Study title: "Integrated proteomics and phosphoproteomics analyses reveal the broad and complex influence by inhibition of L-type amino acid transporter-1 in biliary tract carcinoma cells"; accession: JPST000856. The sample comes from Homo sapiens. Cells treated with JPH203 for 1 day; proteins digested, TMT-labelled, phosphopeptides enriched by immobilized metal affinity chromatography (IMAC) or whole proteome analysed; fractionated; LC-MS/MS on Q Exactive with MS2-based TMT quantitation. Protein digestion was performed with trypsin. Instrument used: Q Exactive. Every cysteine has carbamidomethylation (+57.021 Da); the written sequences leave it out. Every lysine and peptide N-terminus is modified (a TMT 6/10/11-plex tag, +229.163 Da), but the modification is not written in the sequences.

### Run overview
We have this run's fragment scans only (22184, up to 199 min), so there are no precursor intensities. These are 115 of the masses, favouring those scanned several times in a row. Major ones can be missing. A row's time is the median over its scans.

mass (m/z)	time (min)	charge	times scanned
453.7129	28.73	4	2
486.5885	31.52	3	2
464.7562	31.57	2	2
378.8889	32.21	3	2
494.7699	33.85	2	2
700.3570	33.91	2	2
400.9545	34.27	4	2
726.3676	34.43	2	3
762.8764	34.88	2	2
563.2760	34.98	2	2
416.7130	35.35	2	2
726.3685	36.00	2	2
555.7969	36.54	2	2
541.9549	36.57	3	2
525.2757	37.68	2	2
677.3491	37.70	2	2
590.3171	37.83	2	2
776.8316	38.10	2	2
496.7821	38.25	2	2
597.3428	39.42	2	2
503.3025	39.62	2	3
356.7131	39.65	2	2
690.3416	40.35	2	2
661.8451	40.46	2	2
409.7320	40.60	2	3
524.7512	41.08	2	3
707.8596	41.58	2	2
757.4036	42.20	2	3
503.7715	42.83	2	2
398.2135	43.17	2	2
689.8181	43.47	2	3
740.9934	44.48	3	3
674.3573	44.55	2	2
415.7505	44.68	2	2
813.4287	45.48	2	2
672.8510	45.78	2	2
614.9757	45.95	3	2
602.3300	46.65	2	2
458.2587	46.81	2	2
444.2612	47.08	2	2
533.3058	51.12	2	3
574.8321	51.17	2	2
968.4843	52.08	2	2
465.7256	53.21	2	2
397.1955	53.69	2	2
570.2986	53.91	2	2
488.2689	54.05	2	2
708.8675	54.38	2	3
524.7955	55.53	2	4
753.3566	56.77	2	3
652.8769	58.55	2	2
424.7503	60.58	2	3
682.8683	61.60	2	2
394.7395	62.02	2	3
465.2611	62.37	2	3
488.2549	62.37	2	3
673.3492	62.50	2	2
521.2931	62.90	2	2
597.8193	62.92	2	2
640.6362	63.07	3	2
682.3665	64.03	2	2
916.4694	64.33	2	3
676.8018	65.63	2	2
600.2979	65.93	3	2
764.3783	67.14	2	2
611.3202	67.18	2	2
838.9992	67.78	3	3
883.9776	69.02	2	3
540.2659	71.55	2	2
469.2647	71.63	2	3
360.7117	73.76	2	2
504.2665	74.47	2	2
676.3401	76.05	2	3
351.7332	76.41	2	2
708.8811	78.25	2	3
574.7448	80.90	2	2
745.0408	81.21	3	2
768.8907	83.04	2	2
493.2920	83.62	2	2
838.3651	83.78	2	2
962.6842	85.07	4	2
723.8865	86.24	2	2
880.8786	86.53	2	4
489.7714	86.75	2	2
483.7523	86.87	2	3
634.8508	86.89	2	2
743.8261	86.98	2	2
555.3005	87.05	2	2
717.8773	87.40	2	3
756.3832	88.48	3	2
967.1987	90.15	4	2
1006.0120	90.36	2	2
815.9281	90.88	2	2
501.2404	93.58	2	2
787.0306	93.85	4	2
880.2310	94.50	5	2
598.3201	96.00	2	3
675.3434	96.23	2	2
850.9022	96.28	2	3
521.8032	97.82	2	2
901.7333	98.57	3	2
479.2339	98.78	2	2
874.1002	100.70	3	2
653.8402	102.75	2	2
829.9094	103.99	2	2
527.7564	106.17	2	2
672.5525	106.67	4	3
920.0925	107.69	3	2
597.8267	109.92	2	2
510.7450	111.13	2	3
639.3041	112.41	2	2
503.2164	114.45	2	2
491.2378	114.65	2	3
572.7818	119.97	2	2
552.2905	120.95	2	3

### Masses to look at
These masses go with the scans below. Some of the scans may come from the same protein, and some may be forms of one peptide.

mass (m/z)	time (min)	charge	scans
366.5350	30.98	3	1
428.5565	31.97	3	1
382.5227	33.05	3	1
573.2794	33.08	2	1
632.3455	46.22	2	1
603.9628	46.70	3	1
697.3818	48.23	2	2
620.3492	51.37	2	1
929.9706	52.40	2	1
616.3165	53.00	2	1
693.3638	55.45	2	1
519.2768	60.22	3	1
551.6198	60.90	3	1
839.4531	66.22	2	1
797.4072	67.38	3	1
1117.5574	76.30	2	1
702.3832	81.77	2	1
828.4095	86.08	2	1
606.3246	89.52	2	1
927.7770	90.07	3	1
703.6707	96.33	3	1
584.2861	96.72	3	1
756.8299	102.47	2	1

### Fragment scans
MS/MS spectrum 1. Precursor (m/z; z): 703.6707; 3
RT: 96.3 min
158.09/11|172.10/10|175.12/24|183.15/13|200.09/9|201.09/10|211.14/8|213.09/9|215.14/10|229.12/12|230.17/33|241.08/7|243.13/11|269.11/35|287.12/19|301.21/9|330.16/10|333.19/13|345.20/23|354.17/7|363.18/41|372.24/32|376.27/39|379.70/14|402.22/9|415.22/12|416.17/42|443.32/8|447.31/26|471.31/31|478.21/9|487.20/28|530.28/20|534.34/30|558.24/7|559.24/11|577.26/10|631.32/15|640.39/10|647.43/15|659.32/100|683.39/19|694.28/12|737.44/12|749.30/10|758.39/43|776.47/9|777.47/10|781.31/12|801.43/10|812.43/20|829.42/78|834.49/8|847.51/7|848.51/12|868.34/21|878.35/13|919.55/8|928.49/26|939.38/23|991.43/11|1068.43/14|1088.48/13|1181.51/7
Match: N(deam)GQEVAVLEASSSEDMGR, 0.99
Assignments: 659.32 b4, 829.42 b6, 758.39 b5, 363.18 y3, 230.17 intact tag, 928.49 b7, 175.12 y1, 939.38 y9, 345.20 b1, 868.34 y8, 530.28 b3, 631.32 a4, 1068.43 y10, 694.28 y6, 781.31 y7, 158.09 y1-NH3, 801.43 a6, 402.22 b2, 478.21 y4, 1181.51 y11

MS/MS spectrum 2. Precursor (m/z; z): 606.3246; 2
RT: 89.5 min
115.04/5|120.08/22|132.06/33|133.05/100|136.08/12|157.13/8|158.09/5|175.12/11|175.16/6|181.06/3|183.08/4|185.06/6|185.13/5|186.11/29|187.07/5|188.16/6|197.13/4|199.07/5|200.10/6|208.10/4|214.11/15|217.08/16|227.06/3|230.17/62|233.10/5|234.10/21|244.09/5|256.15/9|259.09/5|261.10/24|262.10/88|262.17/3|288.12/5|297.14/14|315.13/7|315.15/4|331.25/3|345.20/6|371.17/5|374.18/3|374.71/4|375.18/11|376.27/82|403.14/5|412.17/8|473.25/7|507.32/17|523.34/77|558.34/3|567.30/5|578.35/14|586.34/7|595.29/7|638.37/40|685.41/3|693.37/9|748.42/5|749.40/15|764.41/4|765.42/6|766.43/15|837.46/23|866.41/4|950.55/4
Match: no confident match

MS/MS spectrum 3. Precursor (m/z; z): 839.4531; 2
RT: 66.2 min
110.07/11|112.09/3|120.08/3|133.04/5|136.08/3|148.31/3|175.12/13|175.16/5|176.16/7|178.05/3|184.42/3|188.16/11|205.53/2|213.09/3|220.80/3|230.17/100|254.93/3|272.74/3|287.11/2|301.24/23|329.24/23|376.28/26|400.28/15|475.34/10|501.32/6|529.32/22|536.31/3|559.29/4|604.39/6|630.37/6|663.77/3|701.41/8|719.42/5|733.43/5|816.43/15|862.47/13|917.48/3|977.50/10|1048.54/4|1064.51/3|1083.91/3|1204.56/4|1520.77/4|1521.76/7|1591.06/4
Match: VAETAN(deam)EEEVK, 0.99
Assignments: 230.17 intact tag, 376.28 y1, 329.24 b1, 301.24 a1, 529.32 b3, 816.43 b6, 400.28 b2, 862.47 y5, 475.34 y2, 977.50 y6, 701.41 b5, 630.37 b4, 604.39 y3, 501.32 a3, 733.43 y4, 1048.54 y7

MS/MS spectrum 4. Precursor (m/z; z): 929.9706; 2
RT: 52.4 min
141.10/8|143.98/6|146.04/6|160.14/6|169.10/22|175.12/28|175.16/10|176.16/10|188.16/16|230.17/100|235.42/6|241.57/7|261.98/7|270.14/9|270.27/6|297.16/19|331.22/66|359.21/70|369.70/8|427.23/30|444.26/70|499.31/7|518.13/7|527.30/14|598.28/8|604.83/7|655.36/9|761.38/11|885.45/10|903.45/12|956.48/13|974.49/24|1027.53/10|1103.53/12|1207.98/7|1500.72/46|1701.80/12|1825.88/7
Match: EPAQTEAAASTEPATR, 0.99
Assignments: 230.17 intact tag, 359.21 b1, 444.26 y4, 331.22 a1, 1500.72 y15, 427.23 y4-NH3, 175.12 y1, 974.49 y10, 169.10 internal-PA, 297.16 internal-PAQ, 527.30 b3, 956.48 b7, 903.45 y9, 1103.53 y11, 761.38 y7, 885.45 b6, 1027.53 b8, 655.36 b4, 270.14 internal-PAT, 598.28 internal-PAQTEA, 141.10 internal-PA-CO, 499.31 a3

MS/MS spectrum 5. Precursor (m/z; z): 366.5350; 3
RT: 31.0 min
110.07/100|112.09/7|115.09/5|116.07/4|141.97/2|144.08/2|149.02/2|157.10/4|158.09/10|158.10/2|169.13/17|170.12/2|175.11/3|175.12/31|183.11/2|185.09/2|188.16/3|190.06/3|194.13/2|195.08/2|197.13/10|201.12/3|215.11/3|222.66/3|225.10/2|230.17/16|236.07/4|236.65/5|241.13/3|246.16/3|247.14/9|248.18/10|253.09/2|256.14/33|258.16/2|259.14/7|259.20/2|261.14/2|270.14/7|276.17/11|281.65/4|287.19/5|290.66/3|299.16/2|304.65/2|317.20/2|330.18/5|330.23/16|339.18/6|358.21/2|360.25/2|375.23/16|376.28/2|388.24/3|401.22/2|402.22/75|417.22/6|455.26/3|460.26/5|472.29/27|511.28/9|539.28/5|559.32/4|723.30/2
Match: GDHSPVTR, 0.99
Assignments: 110.07 immonium H, 402.22 b2, 175.12 y1, 472.29 y4, 169.13 internal-PV-CO, 230.17 intact tag, 375.23 y3, 276.17 y2, 158.09 y1-NH3, 197.13 internal-PV, 511.28 a3, 259.14 y2-NH3, 112.09 immonium R-NH3, 270.14 b3^2, 287.19 b1, 539.28 b3, 236.65 y4^2, 559.32 y5, 157.10 internal-SP-CO, 201.12 internal-VT, 455.26 y4-NH3, 225.10 internal-HS, 358.21 y3-NH3, 185.09 internal-SP, 304.65 b4-H2O^2, 261.14 b3-H2O^2, 183.11 internal-VT-H2O, 258.16 y2-H2O, 253.09 internal-DH, 259.20 a1

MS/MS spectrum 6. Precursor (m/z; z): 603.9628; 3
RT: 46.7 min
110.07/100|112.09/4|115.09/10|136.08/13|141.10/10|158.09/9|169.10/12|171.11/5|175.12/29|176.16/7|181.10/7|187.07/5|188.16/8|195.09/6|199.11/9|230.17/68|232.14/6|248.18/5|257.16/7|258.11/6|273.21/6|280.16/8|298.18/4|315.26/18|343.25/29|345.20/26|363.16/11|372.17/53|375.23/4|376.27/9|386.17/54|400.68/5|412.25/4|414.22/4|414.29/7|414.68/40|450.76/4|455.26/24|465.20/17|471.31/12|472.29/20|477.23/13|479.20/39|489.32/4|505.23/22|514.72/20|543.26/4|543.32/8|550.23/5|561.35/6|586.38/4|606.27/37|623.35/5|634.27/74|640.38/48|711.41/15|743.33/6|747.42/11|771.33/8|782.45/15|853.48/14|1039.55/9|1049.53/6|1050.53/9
Match: DCEHGEAAAPAPTVR, 0.99
Assignments: 110.07 immonium H, 634.27 b3, 230.17 intact tag, 386.17 b4^2, 640.38 y6, 414.68 b5^2, 479.20 b6^2, 606.27 a3, 175.12 y1, 345.20 b1, 455.26 y4-NH3, 505.23 b2, 514.72 b7^2, 472.29 y4, 782.45 y8, 711.41 y7, 853.48 y9, 477.23 a2, 169.10 internal-AP, 141.10 internal-AP-CO, 158.09 y1-NH3, 199.11 internal-PT, 1039.55 y11, 280.16 internal-PTV-H2O, 543.32 y5, 771.33 b4, 181.10 internal-PT-H2O, 257.16 y2-NH3, 743.33 a4, 258.11 internal-GEA, 195.09 internal-HG, 187.07 internal-GE, 623.35 y6-NH3, 550.23 b8^2, 171.11 internal-PT-CO, 375.23 y3, 112.09 immonium R-NH3, 298.18 internal-PTV

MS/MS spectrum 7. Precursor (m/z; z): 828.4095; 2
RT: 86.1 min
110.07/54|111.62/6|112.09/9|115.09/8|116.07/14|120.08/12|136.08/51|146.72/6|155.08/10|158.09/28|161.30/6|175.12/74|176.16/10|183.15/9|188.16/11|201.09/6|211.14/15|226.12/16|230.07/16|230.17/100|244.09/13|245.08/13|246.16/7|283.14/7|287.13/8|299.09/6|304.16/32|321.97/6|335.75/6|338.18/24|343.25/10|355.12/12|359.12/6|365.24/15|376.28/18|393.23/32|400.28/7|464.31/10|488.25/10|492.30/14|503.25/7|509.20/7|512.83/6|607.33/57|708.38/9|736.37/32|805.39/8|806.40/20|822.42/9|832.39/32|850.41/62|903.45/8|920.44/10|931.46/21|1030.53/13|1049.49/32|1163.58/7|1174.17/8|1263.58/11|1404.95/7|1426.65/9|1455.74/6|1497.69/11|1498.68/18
Match: YVDENPLYEER, 0.99
Assignments: 230.17 intact tag, 175.12 y1, 850.41 b5, 607.33 b3, 136.08 immonium Y, 736.37 b4, 1049.49 y8, 393.23 b1, 304.16 y2, 158.09 y1-NH3, 806.40 y6, 365.24 a1, 211.14 internal-PL, 492.30 b2, 244.09 internal-EN, 245.08 internal-DE, 1263.58 y10, 488.25 internal-NPLY, 464.31 a2, 920.44 y7, 112.09 immonium R-NH3, 183.15 internal-PL-CO, 708.38 a4, 822.42 a5, 287.13 y2-NH3, 503.25 internal-PLYE, 359.12 internal-DEN

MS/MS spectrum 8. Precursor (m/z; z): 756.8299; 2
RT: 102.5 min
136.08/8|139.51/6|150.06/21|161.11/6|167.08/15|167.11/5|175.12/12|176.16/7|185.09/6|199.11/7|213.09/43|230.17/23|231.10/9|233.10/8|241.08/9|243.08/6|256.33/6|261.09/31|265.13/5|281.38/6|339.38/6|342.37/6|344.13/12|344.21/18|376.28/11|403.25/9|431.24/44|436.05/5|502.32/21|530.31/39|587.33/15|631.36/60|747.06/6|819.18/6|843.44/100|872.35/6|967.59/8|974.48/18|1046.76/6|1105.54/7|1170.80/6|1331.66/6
Match: NSVTPDMMEEM, 0.99
Assignments: 843.44 b6, 631.36 b4, 431.24 b2, 213.09 internal-PD, 530.31 b3, 261.09 y2-H2O, 230.17 intact tag, 150.06 y1, 502.32 a3, 974.48 b7, 344.21 b1, 344.13 internal-PDM, 403.25 a2, 199.11 internal-TP, 185.09 internal-PD-CO

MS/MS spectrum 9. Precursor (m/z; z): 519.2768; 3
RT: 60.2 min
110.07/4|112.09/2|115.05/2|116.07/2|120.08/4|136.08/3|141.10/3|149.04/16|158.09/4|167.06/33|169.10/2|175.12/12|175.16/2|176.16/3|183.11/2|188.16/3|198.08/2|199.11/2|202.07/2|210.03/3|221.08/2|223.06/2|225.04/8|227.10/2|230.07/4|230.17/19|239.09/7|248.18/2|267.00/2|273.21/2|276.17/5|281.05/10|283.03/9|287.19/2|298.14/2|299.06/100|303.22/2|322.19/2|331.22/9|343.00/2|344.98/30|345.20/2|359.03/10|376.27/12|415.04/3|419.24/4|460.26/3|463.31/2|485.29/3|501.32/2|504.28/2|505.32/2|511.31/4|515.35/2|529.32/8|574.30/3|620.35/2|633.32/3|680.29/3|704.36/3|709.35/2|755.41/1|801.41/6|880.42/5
Match: TPTPEPAEVETR, 0.90
Assignments: 230.17 intact tag, 175.12 y1, 331.22 b1, 529.32 b3, 801.41 y7, 276.17 y2, 511.31 b3-H2O, 158.09 y1-NH3, 704.36 y6, 633.32 y5, 303.22 a1, 112.09 immonium R-NH3, 501.32 a3, 504.28 y4, 755.41 b5

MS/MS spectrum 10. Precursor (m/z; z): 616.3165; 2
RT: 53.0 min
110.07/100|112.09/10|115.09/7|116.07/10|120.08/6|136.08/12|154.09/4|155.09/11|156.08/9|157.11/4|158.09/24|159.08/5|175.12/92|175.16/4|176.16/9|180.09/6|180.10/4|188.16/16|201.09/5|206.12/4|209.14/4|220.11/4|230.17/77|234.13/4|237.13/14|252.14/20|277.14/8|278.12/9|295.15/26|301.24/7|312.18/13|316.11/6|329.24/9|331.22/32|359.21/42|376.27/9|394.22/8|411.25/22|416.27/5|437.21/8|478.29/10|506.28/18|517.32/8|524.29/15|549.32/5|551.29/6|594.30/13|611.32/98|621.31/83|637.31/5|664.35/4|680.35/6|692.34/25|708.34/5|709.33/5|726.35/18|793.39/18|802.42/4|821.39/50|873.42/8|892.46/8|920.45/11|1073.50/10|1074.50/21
Match: EFN(deam)AEVHR, 0.99
Assignments: 110.07 immonium H, 611.32 y5, 175.12 y1, 621.31 b3, 230.17 intact tag, 821.39 b5, 359.21 b1, 331.22 a1, 295.15 y2-NH3, 692.34 b4, 158.09 y1-NH3, 411.25 y3, 726.35 y6, 793.39 a5, 506.28 b2, 237.13 internal-VH, 312.18 y2, 594.30 y5-NH3, 920.45 b6, 478.29 a2, 112.09 immonium R-NH3, 437.21 y7^2, 892.46 a6, 394.22 y3-NH3, 873.42 y7, 120.08 immonium F, 316.11 internal-N(deam)AE, 709.33 y6-NH3, 708.34 y6-H2O, 201.09 internal-AE, 209.14 internal-VH-CO, 664.35 a4, 157.11 y1-H2O

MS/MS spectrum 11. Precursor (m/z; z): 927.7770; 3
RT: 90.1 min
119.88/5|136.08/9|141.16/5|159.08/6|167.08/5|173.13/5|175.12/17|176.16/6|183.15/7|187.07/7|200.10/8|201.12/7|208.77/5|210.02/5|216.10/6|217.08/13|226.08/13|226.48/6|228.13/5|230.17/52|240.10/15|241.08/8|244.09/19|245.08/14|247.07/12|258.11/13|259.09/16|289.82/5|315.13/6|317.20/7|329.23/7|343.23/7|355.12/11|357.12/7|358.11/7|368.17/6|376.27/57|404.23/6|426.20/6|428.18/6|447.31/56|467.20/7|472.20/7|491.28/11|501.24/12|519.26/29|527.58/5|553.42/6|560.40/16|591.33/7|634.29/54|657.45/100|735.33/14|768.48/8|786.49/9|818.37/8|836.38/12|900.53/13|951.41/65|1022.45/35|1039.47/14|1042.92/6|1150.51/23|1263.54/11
Match: SSDDTTDAQMDEQDLNEPLAK, 0.99
Assignments: 657.45 y4, 951.41 b7, 376.27 y1, 447.31 y2, 634.29 b4, 230.17 intact tag, 1022.45 b8, 519.26 b3, 1150.51 b9, 244.09 internal-QD, 560.40 y3, 240.10 internal-EQ-H2O, 245.08 internal-DE, 735.33 b5, 217.08 internal-DT, 258.11 internal-EQ, 900.53 y6, 247.07 internal-MD, 836.38 b6, 1263.54 b10-H2O, 786.49 y5, 200.10 internal-AQ, 768.48 y5-H2O, 818.37 b6-H2O, 317.20 b1, 472.20 internal-DLNE, 187.07 internal-DA, 329.23 y4^2, 404.23 b2, 216.10 internal-QD-CO, 159.08 internal-DA-CO, 315.13 internal-DAQ, 228.13 internal-LN

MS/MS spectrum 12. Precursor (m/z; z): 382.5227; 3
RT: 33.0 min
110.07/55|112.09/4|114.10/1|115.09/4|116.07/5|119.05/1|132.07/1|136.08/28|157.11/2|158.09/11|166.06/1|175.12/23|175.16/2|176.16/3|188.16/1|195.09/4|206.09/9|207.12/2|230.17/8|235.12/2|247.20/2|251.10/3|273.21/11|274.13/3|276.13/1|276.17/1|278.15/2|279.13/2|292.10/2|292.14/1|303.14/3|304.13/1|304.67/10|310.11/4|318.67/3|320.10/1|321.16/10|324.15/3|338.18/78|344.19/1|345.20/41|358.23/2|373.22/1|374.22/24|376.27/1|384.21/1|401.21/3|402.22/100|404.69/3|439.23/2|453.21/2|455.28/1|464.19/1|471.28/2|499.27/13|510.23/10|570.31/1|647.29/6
Match: DGPHGDYR, 0.99
Assignments: 402.22 b2, 338.18 y2, 110.07 immonium H, 345.20 b1, 136.08 immonium Y, 374.22 a2, 175.12 y1, 499.27 b3, 158.09 y1-NH3, 321.16 y2-NH3, 510.23 y4, 230.17 intact tag, 647.29 y5, 195.09 internal-HG, 310.11 internal-HGD, 112.09 immonium R-NH3, 324.15 y5^2, 318.67 b4^2, 404.69 b6^2, 453.21 y3, 157.11 y1-H2O, 207.12 internal-PH-CO, 471.28 a3, 235.12 internal-PH, 384.21 b2-H2O, 292.14 internal-GPH

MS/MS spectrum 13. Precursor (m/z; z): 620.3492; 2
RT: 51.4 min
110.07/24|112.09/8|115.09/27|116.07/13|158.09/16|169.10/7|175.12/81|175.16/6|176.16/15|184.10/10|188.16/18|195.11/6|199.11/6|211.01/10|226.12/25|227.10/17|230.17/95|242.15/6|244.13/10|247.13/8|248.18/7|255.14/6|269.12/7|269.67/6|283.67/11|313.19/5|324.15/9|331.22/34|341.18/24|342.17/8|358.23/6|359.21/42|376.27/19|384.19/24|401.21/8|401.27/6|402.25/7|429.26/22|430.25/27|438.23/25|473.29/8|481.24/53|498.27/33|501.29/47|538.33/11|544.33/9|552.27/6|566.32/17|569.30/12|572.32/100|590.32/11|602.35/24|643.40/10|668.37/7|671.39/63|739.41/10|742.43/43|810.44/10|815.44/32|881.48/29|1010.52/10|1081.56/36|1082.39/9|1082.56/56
Match: EAAAVAPPER, 0.99
Assignments: 572.32 b4, 230.17 intact tag, 175.12 y1, 671.39 b5, 481.24 y4-NH3, 501.29 b3, 742.43 b6, 359.21 b1, 331.22 a1, 498.27 y4, 881.48 y9, 430.25 b2, 384.19 y3-NH3, 227.10 internal-PE, 158.09 y1-NH3, 569.30 y5, 739.41 y7, 643.40 a5, 810.44 y8, 544.33 a4, 324.15 internal-PPE, 473.29 a3, 112.09 immonium R-NH3, 401.21 y3, 402.25 a2, 668.37 y6, 169.10 internal-AP, 552.27 y5-NH3, 195.11 internal-PP, 199.11 internal-PE-CO, 242.15 internal-AAV, 313.19 internal-AAAV

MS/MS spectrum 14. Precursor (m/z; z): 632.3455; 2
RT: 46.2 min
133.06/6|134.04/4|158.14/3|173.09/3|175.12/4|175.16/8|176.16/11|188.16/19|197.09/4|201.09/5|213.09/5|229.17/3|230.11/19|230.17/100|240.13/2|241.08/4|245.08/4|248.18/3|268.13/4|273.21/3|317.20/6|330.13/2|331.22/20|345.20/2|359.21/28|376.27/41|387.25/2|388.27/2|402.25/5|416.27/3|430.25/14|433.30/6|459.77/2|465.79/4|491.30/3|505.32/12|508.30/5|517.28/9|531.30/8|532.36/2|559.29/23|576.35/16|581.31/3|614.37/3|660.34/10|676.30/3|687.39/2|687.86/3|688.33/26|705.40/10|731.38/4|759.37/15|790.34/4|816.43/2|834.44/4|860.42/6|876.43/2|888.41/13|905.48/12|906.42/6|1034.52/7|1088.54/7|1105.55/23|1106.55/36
Match: EAEEAEK, 0.99
Assignments: 230.17 intact tag, 376.27 y1, 359.21 b1, 688.33 b4, 559.29 b3, 331.22 a1, 576.35 y3, 759.37 b5, 430.25 b2, 888.41 b6, 505.32 y2, 905.48 y6, 660.34 a4, 705.40 y4, 531.30 a3, 860.42 a6, 402.25 a2, 834.44 y5, 731.38 a5, 330.13 internal-AEE, 816.43 y5-H2O, 687.39 y4-H2O

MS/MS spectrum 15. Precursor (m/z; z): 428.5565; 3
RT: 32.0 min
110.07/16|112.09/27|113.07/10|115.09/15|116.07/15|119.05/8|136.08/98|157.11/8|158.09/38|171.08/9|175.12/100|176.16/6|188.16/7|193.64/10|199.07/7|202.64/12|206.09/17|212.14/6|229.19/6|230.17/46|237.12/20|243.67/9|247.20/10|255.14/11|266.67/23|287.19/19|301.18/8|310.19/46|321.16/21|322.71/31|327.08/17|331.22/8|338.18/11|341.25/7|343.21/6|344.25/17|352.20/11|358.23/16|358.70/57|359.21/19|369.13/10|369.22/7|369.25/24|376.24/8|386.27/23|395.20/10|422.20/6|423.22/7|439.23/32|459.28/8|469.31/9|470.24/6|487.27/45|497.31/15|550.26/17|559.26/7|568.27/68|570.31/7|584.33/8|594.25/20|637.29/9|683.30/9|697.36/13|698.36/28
Match: RQSN(deam)ETYR, 0.99
Assignments: 175.12 y1, 136.08 immonium Y, 568.27 y4, 358.70 b4^2, 230.17 intact tag, 158.09 y1-NH3, 439.23 y3, 112.09 immonium R-NH3, 386.27 b1, 321.16 y2-NH3, 550.26 y4-H2O, 338.18 y2, 193.64 b1^2, 683.30 y5, 584.33 b3-NH3, 301.18 b3^2, 157.11 y1-H2O, 423.22 b5^2, 422.20 y3-NH3

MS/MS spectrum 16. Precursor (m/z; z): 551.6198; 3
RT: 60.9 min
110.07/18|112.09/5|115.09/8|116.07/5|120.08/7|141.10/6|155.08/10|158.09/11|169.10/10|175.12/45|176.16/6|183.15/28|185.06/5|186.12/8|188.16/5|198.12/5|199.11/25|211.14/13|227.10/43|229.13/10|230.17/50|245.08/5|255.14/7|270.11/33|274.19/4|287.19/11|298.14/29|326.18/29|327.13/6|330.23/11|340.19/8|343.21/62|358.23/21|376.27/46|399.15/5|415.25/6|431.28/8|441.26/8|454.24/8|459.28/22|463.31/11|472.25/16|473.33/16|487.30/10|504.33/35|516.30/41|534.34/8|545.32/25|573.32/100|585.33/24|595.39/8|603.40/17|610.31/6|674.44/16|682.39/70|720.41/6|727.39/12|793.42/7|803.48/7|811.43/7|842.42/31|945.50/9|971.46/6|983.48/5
Match: GATGGPGDEPLEPAR, 0.99
Assignments: 573.32 b5, 682.39 y6, 343.21 y3, 230.17 intact tag, 175.12 y1, 227.10 internal-EP, 516.30 b4, 270.11 internal-PGD, 842.42 b8, 298.14 internal-EPA, 326.18 y3-NH3, 183.15 internal-PL-CO, 199.11 internal-EP-CO, 545.32 a5, 585.33 y5, 459.28 b3, 358.23 b2, 472.25 y4, 211.14 internal-PL, 727.39 b7, 330.23 a2, 287.19 b1, 158.09 y1-NH3, 229.13 y2-NH3, 155.08 internal-GP, 169.10 internal-PA, 340.19 internal-EPL, 431.28 a3, 454.24 y4-H2O, 441.26 b3-H2O, 793.42 y7-H2O, 811.43 y7, 327.13 internal-GPGD, 971.46 b9, 141.10 internal-PA-CO, 983.48 y9, 399.15 internal-PGDE, 112.09 immonium R-NH3, 245.08 internal-DE

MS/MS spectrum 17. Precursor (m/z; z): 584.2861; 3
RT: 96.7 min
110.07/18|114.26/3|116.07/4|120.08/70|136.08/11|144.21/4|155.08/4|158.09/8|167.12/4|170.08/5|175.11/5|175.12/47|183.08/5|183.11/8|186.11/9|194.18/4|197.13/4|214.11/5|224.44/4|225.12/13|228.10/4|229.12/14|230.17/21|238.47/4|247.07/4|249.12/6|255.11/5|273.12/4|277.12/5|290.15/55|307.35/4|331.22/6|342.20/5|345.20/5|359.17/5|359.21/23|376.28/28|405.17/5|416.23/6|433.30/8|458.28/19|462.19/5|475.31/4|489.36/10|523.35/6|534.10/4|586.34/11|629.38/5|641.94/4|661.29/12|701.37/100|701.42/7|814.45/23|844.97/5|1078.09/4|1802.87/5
Match: EVQDLFEAQGN(deam)DR, 0.99
Assignments: 701.37 b4, 120.08 immonium F, 290.15 y2, 175.12 y1, 814.45 b5, 359.21 b1, 230.17 intact tag, 458.28 b2, 229.12 internal-DL, 661.29 y6, 586.34 b3, 158.09 y1-NH3, 331.22 a1, 249.12 internal-FE-CO, 405.17 y3, 277.12 internal-FE, 462.19 y4, 273.12 y2-NH3

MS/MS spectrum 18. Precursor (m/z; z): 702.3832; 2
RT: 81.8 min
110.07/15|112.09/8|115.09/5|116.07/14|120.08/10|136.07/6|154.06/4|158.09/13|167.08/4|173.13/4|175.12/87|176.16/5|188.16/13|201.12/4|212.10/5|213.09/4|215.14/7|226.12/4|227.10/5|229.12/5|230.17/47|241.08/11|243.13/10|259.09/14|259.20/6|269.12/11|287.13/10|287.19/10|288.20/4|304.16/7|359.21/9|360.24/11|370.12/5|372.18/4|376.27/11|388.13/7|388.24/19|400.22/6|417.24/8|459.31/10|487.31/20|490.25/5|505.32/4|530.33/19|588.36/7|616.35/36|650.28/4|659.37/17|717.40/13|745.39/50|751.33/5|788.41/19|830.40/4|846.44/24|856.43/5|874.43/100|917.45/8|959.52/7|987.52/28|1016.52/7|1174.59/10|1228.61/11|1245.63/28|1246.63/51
Match: GTVEEEIIER, 0.99
Assignments: 874.43 b6, 175.12 y1, 745.39 b5, 230.17 intact tag, 616.35 b4, 987.52 b7, 846.44 a6, 487.31 b3, 788.41 y6, 530.33 y4, 388.24 b2, 659.37 y5, 259.09 internal-EE, 717.40 a5, 158.09 y1-NH3, 241.08 internal-EE-H2O, 360.24 a2, 243.13 internal-EI, 459.31 a3, 287.13 y2-NH3, 287.19 b1, 112.09 immonium R-NH3, 417.24 y3, 917.45 y7, 388.13 internal-EEE, 959.52 a7, 304.16 y2, 215.14 internal-EI-CO, 1016.52 y8, 400.22 y3-NH3, 259.20 a1, 229.12 internal-VE, 370.12 internal-EEE-H2O, 856.43 b6-H2O, 372.18 internal-EEI, 173.13 internal-TV-CO, 201.12 internal-TV

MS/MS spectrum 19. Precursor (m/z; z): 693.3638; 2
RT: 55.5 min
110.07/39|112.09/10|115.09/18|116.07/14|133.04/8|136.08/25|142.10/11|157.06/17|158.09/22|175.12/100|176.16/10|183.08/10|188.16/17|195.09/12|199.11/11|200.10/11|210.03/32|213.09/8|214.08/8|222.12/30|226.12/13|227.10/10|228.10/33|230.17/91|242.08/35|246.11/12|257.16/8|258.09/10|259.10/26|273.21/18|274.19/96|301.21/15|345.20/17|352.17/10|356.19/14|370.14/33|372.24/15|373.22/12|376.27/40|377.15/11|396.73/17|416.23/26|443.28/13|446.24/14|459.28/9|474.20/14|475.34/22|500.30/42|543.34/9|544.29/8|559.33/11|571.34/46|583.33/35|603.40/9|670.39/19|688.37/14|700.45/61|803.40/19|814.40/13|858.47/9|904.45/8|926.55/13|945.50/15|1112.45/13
Match: DTLEN(deam)TIGHR, 0.99
Assignments: 175.12 y1, 230.17 intact tag, 110.07 immonium H, 583.33 y5, 158.09 y1-NH3, 803.40 b5, 345.20 b1, 446.24 b2, 688.37 b4, 559.33 b3, 352.17 y3-NH3, 112.09 immonium R-NH3, 904.45 b6

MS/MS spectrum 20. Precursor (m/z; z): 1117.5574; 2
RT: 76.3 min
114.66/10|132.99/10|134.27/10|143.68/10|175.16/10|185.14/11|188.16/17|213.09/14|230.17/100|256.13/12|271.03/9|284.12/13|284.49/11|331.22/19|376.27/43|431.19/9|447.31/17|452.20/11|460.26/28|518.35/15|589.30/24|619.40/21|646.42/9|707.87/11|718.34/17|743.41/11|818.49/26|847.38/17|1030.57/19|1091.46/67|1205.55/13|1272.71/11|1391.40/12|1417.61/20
Match: TEEEEEDLPDAQTAAK, 0.99
Assignments: 230.17 intact tag, 1091.46 b7, 376.27 y1, 460.26 b2, 818.49 y6, 589.30 b3, 619.40 y4, 331.22 b1, 1030.57 y8, 847.38 b5, 447.31 y2, 718.34 b4, 518.35 y3, 213.09 internal-PD, 284.12 internal-PDA

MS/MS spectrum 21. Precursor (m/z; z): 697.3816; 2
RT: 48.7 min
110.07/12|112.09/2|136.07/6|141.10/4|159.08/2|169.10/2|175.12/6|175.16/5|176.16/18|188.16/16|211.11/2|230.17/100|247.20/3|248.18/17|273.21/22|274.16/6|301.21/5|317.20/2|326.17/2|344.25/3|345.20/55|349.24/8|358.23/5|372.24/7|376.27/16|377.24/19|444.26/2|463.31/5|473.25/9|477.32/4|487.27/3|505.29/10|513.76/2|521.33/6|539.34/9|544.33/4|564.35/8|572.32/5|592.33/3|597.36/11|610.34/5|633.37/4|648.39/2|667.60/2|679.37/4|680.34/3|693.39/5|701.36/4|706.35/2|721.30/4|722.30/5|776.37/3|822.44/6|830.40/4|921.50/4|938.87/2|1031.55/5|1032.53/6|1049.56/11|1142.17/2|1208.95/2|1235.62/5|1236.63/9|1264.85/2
Match: N(deam)QVEESTK, 0.99
Assignments: 230.17 intact tag, 345.20 b1, 376.27 y1, 1049.56 y7, 473.25 b2, 564.35 y3, 822.44 y5, 1032.53 y7-NH3, 1031.55 y7-H2O, 693.39 y4, 572.32 b3, 921.50 y6, 544.33 a3, 701.36 b4, 830.40 b5, 477.32 y2, 317.20 a1

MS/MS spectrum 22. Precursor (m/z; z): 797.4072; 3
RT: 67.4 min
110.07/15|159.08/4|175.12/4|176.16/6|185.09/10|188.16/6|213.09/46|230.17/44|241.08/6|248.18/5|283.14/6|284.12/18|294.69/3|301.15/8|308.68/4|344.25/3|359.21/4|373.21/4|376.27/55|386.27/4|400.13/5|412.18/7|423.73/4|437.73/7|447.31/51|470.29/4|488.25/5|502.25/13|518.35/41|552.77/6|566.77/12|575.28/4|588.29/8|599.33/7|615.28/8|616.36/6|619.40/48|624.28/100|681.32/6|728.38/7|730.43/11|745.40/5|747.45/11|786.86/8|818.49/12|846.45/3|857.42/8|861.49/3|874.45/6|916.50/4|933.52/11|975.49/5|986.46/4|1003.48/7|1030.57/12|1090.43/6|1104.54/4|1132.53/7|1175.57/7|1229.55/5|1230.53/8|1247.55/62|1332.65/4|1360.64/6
Against scan 20, this peptide measures about 156.10 Da heavier. The peaks in common include that scan's y1, y2, y3, y4, y6 and y8. Shifted by that mass: scan 20's b2 to 616.36 (b3 here), b3 to 745.40 (b4 here), b4 to 874.45 (b5 here), b5 to 1003.48 (b6 here), b7 to 1247.55 (b8 here).
Match: RTEEEEEDLPDAQTAAK, 0.99
Assignments: 624.28 b8^2, 1247.55 b8, 376.27 y1, 447.31 y2, 619.40 y4, 213.09 internal-PD, 230.17 intact tag, 518.35 y3, 284.12 internal-PDA, 502.25 b6^2, 818.49 y6, 1030.57 y8, 566.77 b7^2, 747.45 y5, 730.43 y5-NH3, 933.52 y7, 185.09 internal-PD-CO, 786.86 b11^2, 301.15 internal-AQT, 1230.53 b8-NH3, 615.28 b8-H2O^2, 857.42 b5-NH3, 437.73 b5^2, 728.38 b4-NH3, 1132.53 b7, 412.18 internal-PDAQ, 1003.48 b6, 599.33 b3-NH3, 616.36 b3, 283.14 internal-AQT-H2O, 1360.64 b9, 874.45 b5, 1229.55 b8-H2O, 745.40 b4, 975.49 a6, 373.21 b4^2, 916.50 y7-NH3, 1104.54 a7, 470.29 b2-NH3, 986.46 b6-NH3, 308.68 b3^2, 386.27 b1, 1332.65 a9, 846.45 a5

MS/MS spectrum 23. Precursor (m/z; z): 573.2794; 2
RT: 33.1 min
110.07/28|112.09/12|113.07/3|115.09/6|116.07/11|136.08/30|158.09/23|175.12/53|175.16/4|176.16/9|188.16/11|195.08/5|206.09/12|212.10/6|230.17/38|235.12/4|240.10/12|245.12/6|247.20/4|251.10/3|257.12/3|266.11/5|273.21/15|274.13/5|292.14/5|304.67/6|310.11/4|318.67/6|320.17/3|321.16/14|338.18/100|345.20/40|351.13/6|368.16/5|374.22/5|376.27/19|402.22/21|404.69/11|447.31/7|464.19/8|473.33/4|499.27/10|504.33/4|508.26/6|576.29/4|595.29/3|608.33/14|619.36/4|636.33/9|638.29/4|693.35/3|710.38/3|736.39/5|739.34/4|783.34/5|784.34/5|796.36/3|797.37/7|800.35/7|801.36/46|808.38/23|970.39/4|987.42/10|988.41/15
Same neutral mass as scan 12, at another charge and at about the same time. Shared peaks include scan 12's b1, b2, b3, b4^2, b6^2, y1 and y2.
Match: DGPHGDYR, 0.99
Assignments: 338.18 y2, 175.12 y1, 801.36 y7, 345.20 b1, 230.17 intact tag, 136.08 immonium Y, 110.07 immonium H, 158.09 y1-NH3, 808.38 b6, 402.22 b2, 608.33 a4, 321.16 y2-NH3, 112.09 immonium R-NH3, 404.69 b6^2, 499.27 b3, 636.33 b4, 318.67 b4^2, 784.34 y7-NH3, 292.14 internal-GPH, 374.22 a2, 235.12 internal-PH, 310.11 internal-HGD, 693.35 b5, 320.17 y2-H2O

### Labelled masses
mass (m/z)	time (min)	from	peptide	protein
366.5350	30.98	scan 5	GDHSPVTR	UNC45A
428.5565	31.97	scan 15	RQSN(deam)ETYR	RBM6
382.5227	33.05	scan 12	DGPHGDYR	RBM6
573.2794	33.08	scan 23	DGPHGDYR	RBM6
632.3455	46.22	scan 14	EAEEAEK	ZNF318 (or a close relative)
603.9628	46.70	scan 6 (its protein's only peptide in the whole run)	DCEHGEAAAPAPTVR	ELL (rests on one peptide)
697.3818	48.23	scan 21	N(deam)QVEESTK	SLMAP
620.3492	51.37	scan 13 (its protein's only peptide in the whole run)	EAAAVAPPER	PPP1R9B (rests on one peptide)
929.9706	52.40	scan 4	EPAQTEAAASTEPATR	DDX51
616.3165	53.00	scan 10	EFN(deam)AEVHR	RPL5
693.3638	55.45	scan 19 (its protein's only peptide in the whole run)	DTLEN(deam)TIGHR	ECI1 (rests on one peptide)
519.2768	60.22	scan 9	TPTPEPAEVETR	NRBP1
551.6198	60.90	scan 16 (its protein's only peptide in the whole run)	GATGGPGDEPLEPAR	AJUBA (rests on one peptide)
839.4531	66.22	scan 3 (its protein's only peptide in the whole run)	VAETAN(deam)EEEVK	ABCE1 (rests on one peptide)
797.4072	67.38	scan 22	RTEEEEEDLPDAQTAAK	RGS10
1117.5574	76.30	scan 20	TEEEEEDLPDAQTAAK	RGS10
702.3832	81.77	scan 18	GTVEEEIIER	CHD2
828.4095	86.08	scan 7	YVDENPLYEER	ZNF318
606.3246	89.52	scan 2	unassigned	-
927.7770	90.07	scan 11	SSDDTTDAQMDEQDLNEPLAK	SLMAP
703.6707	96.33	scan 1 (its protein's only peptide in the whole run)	N(deam)GQEVAVLEASSSEDMGR	AFAP1 (rests on one peptide)
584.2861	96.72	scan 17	EVQDLFEAQGN(deam)DR	UNC45A
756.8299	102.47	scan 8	NSVTPDMMEEM	RPL5

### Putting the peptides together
- Scans 5 and 17: 2 peptides of Protein unc-45 homolog A (UNC45A, Q9H3U1). These scans cover residues 807-819 and 915-922 of its 944 residues.
- Scans 7 and 14: 2 peptides of Zinc finger protein 318 (ZNF318, Q5VUA4). These scans cover residues 962-968 and 1167-1177 of its 2279 residues. 1 of the peptides could also come from a close relative.
- Scans 8 and 10: 2 peptides of Large ribosomal subunit protein uL18 (RPL5, P46777). These scans cover residues 189-196 and 229-239 of its 297 residues.
- Scans 11 and 21: 2 peptides of Sarcolemmal membrane-associated protein (SLMAP, Q14BN4). These scans cover residues 458-478 and 536-543 of its 828 residues.
- Scans 12, 15 and 23: 2 peptides of RNA-binding protein 6 (RBM6, P78332). These scans cover residues 79-86 and 1101-1108 of its 1123 residues.
- Scans 20 and 22: 2 peptides of Regulator of G-protein signaling 10 (RGS10, O43665). These scans cover residues 157-173 of its 181 residues.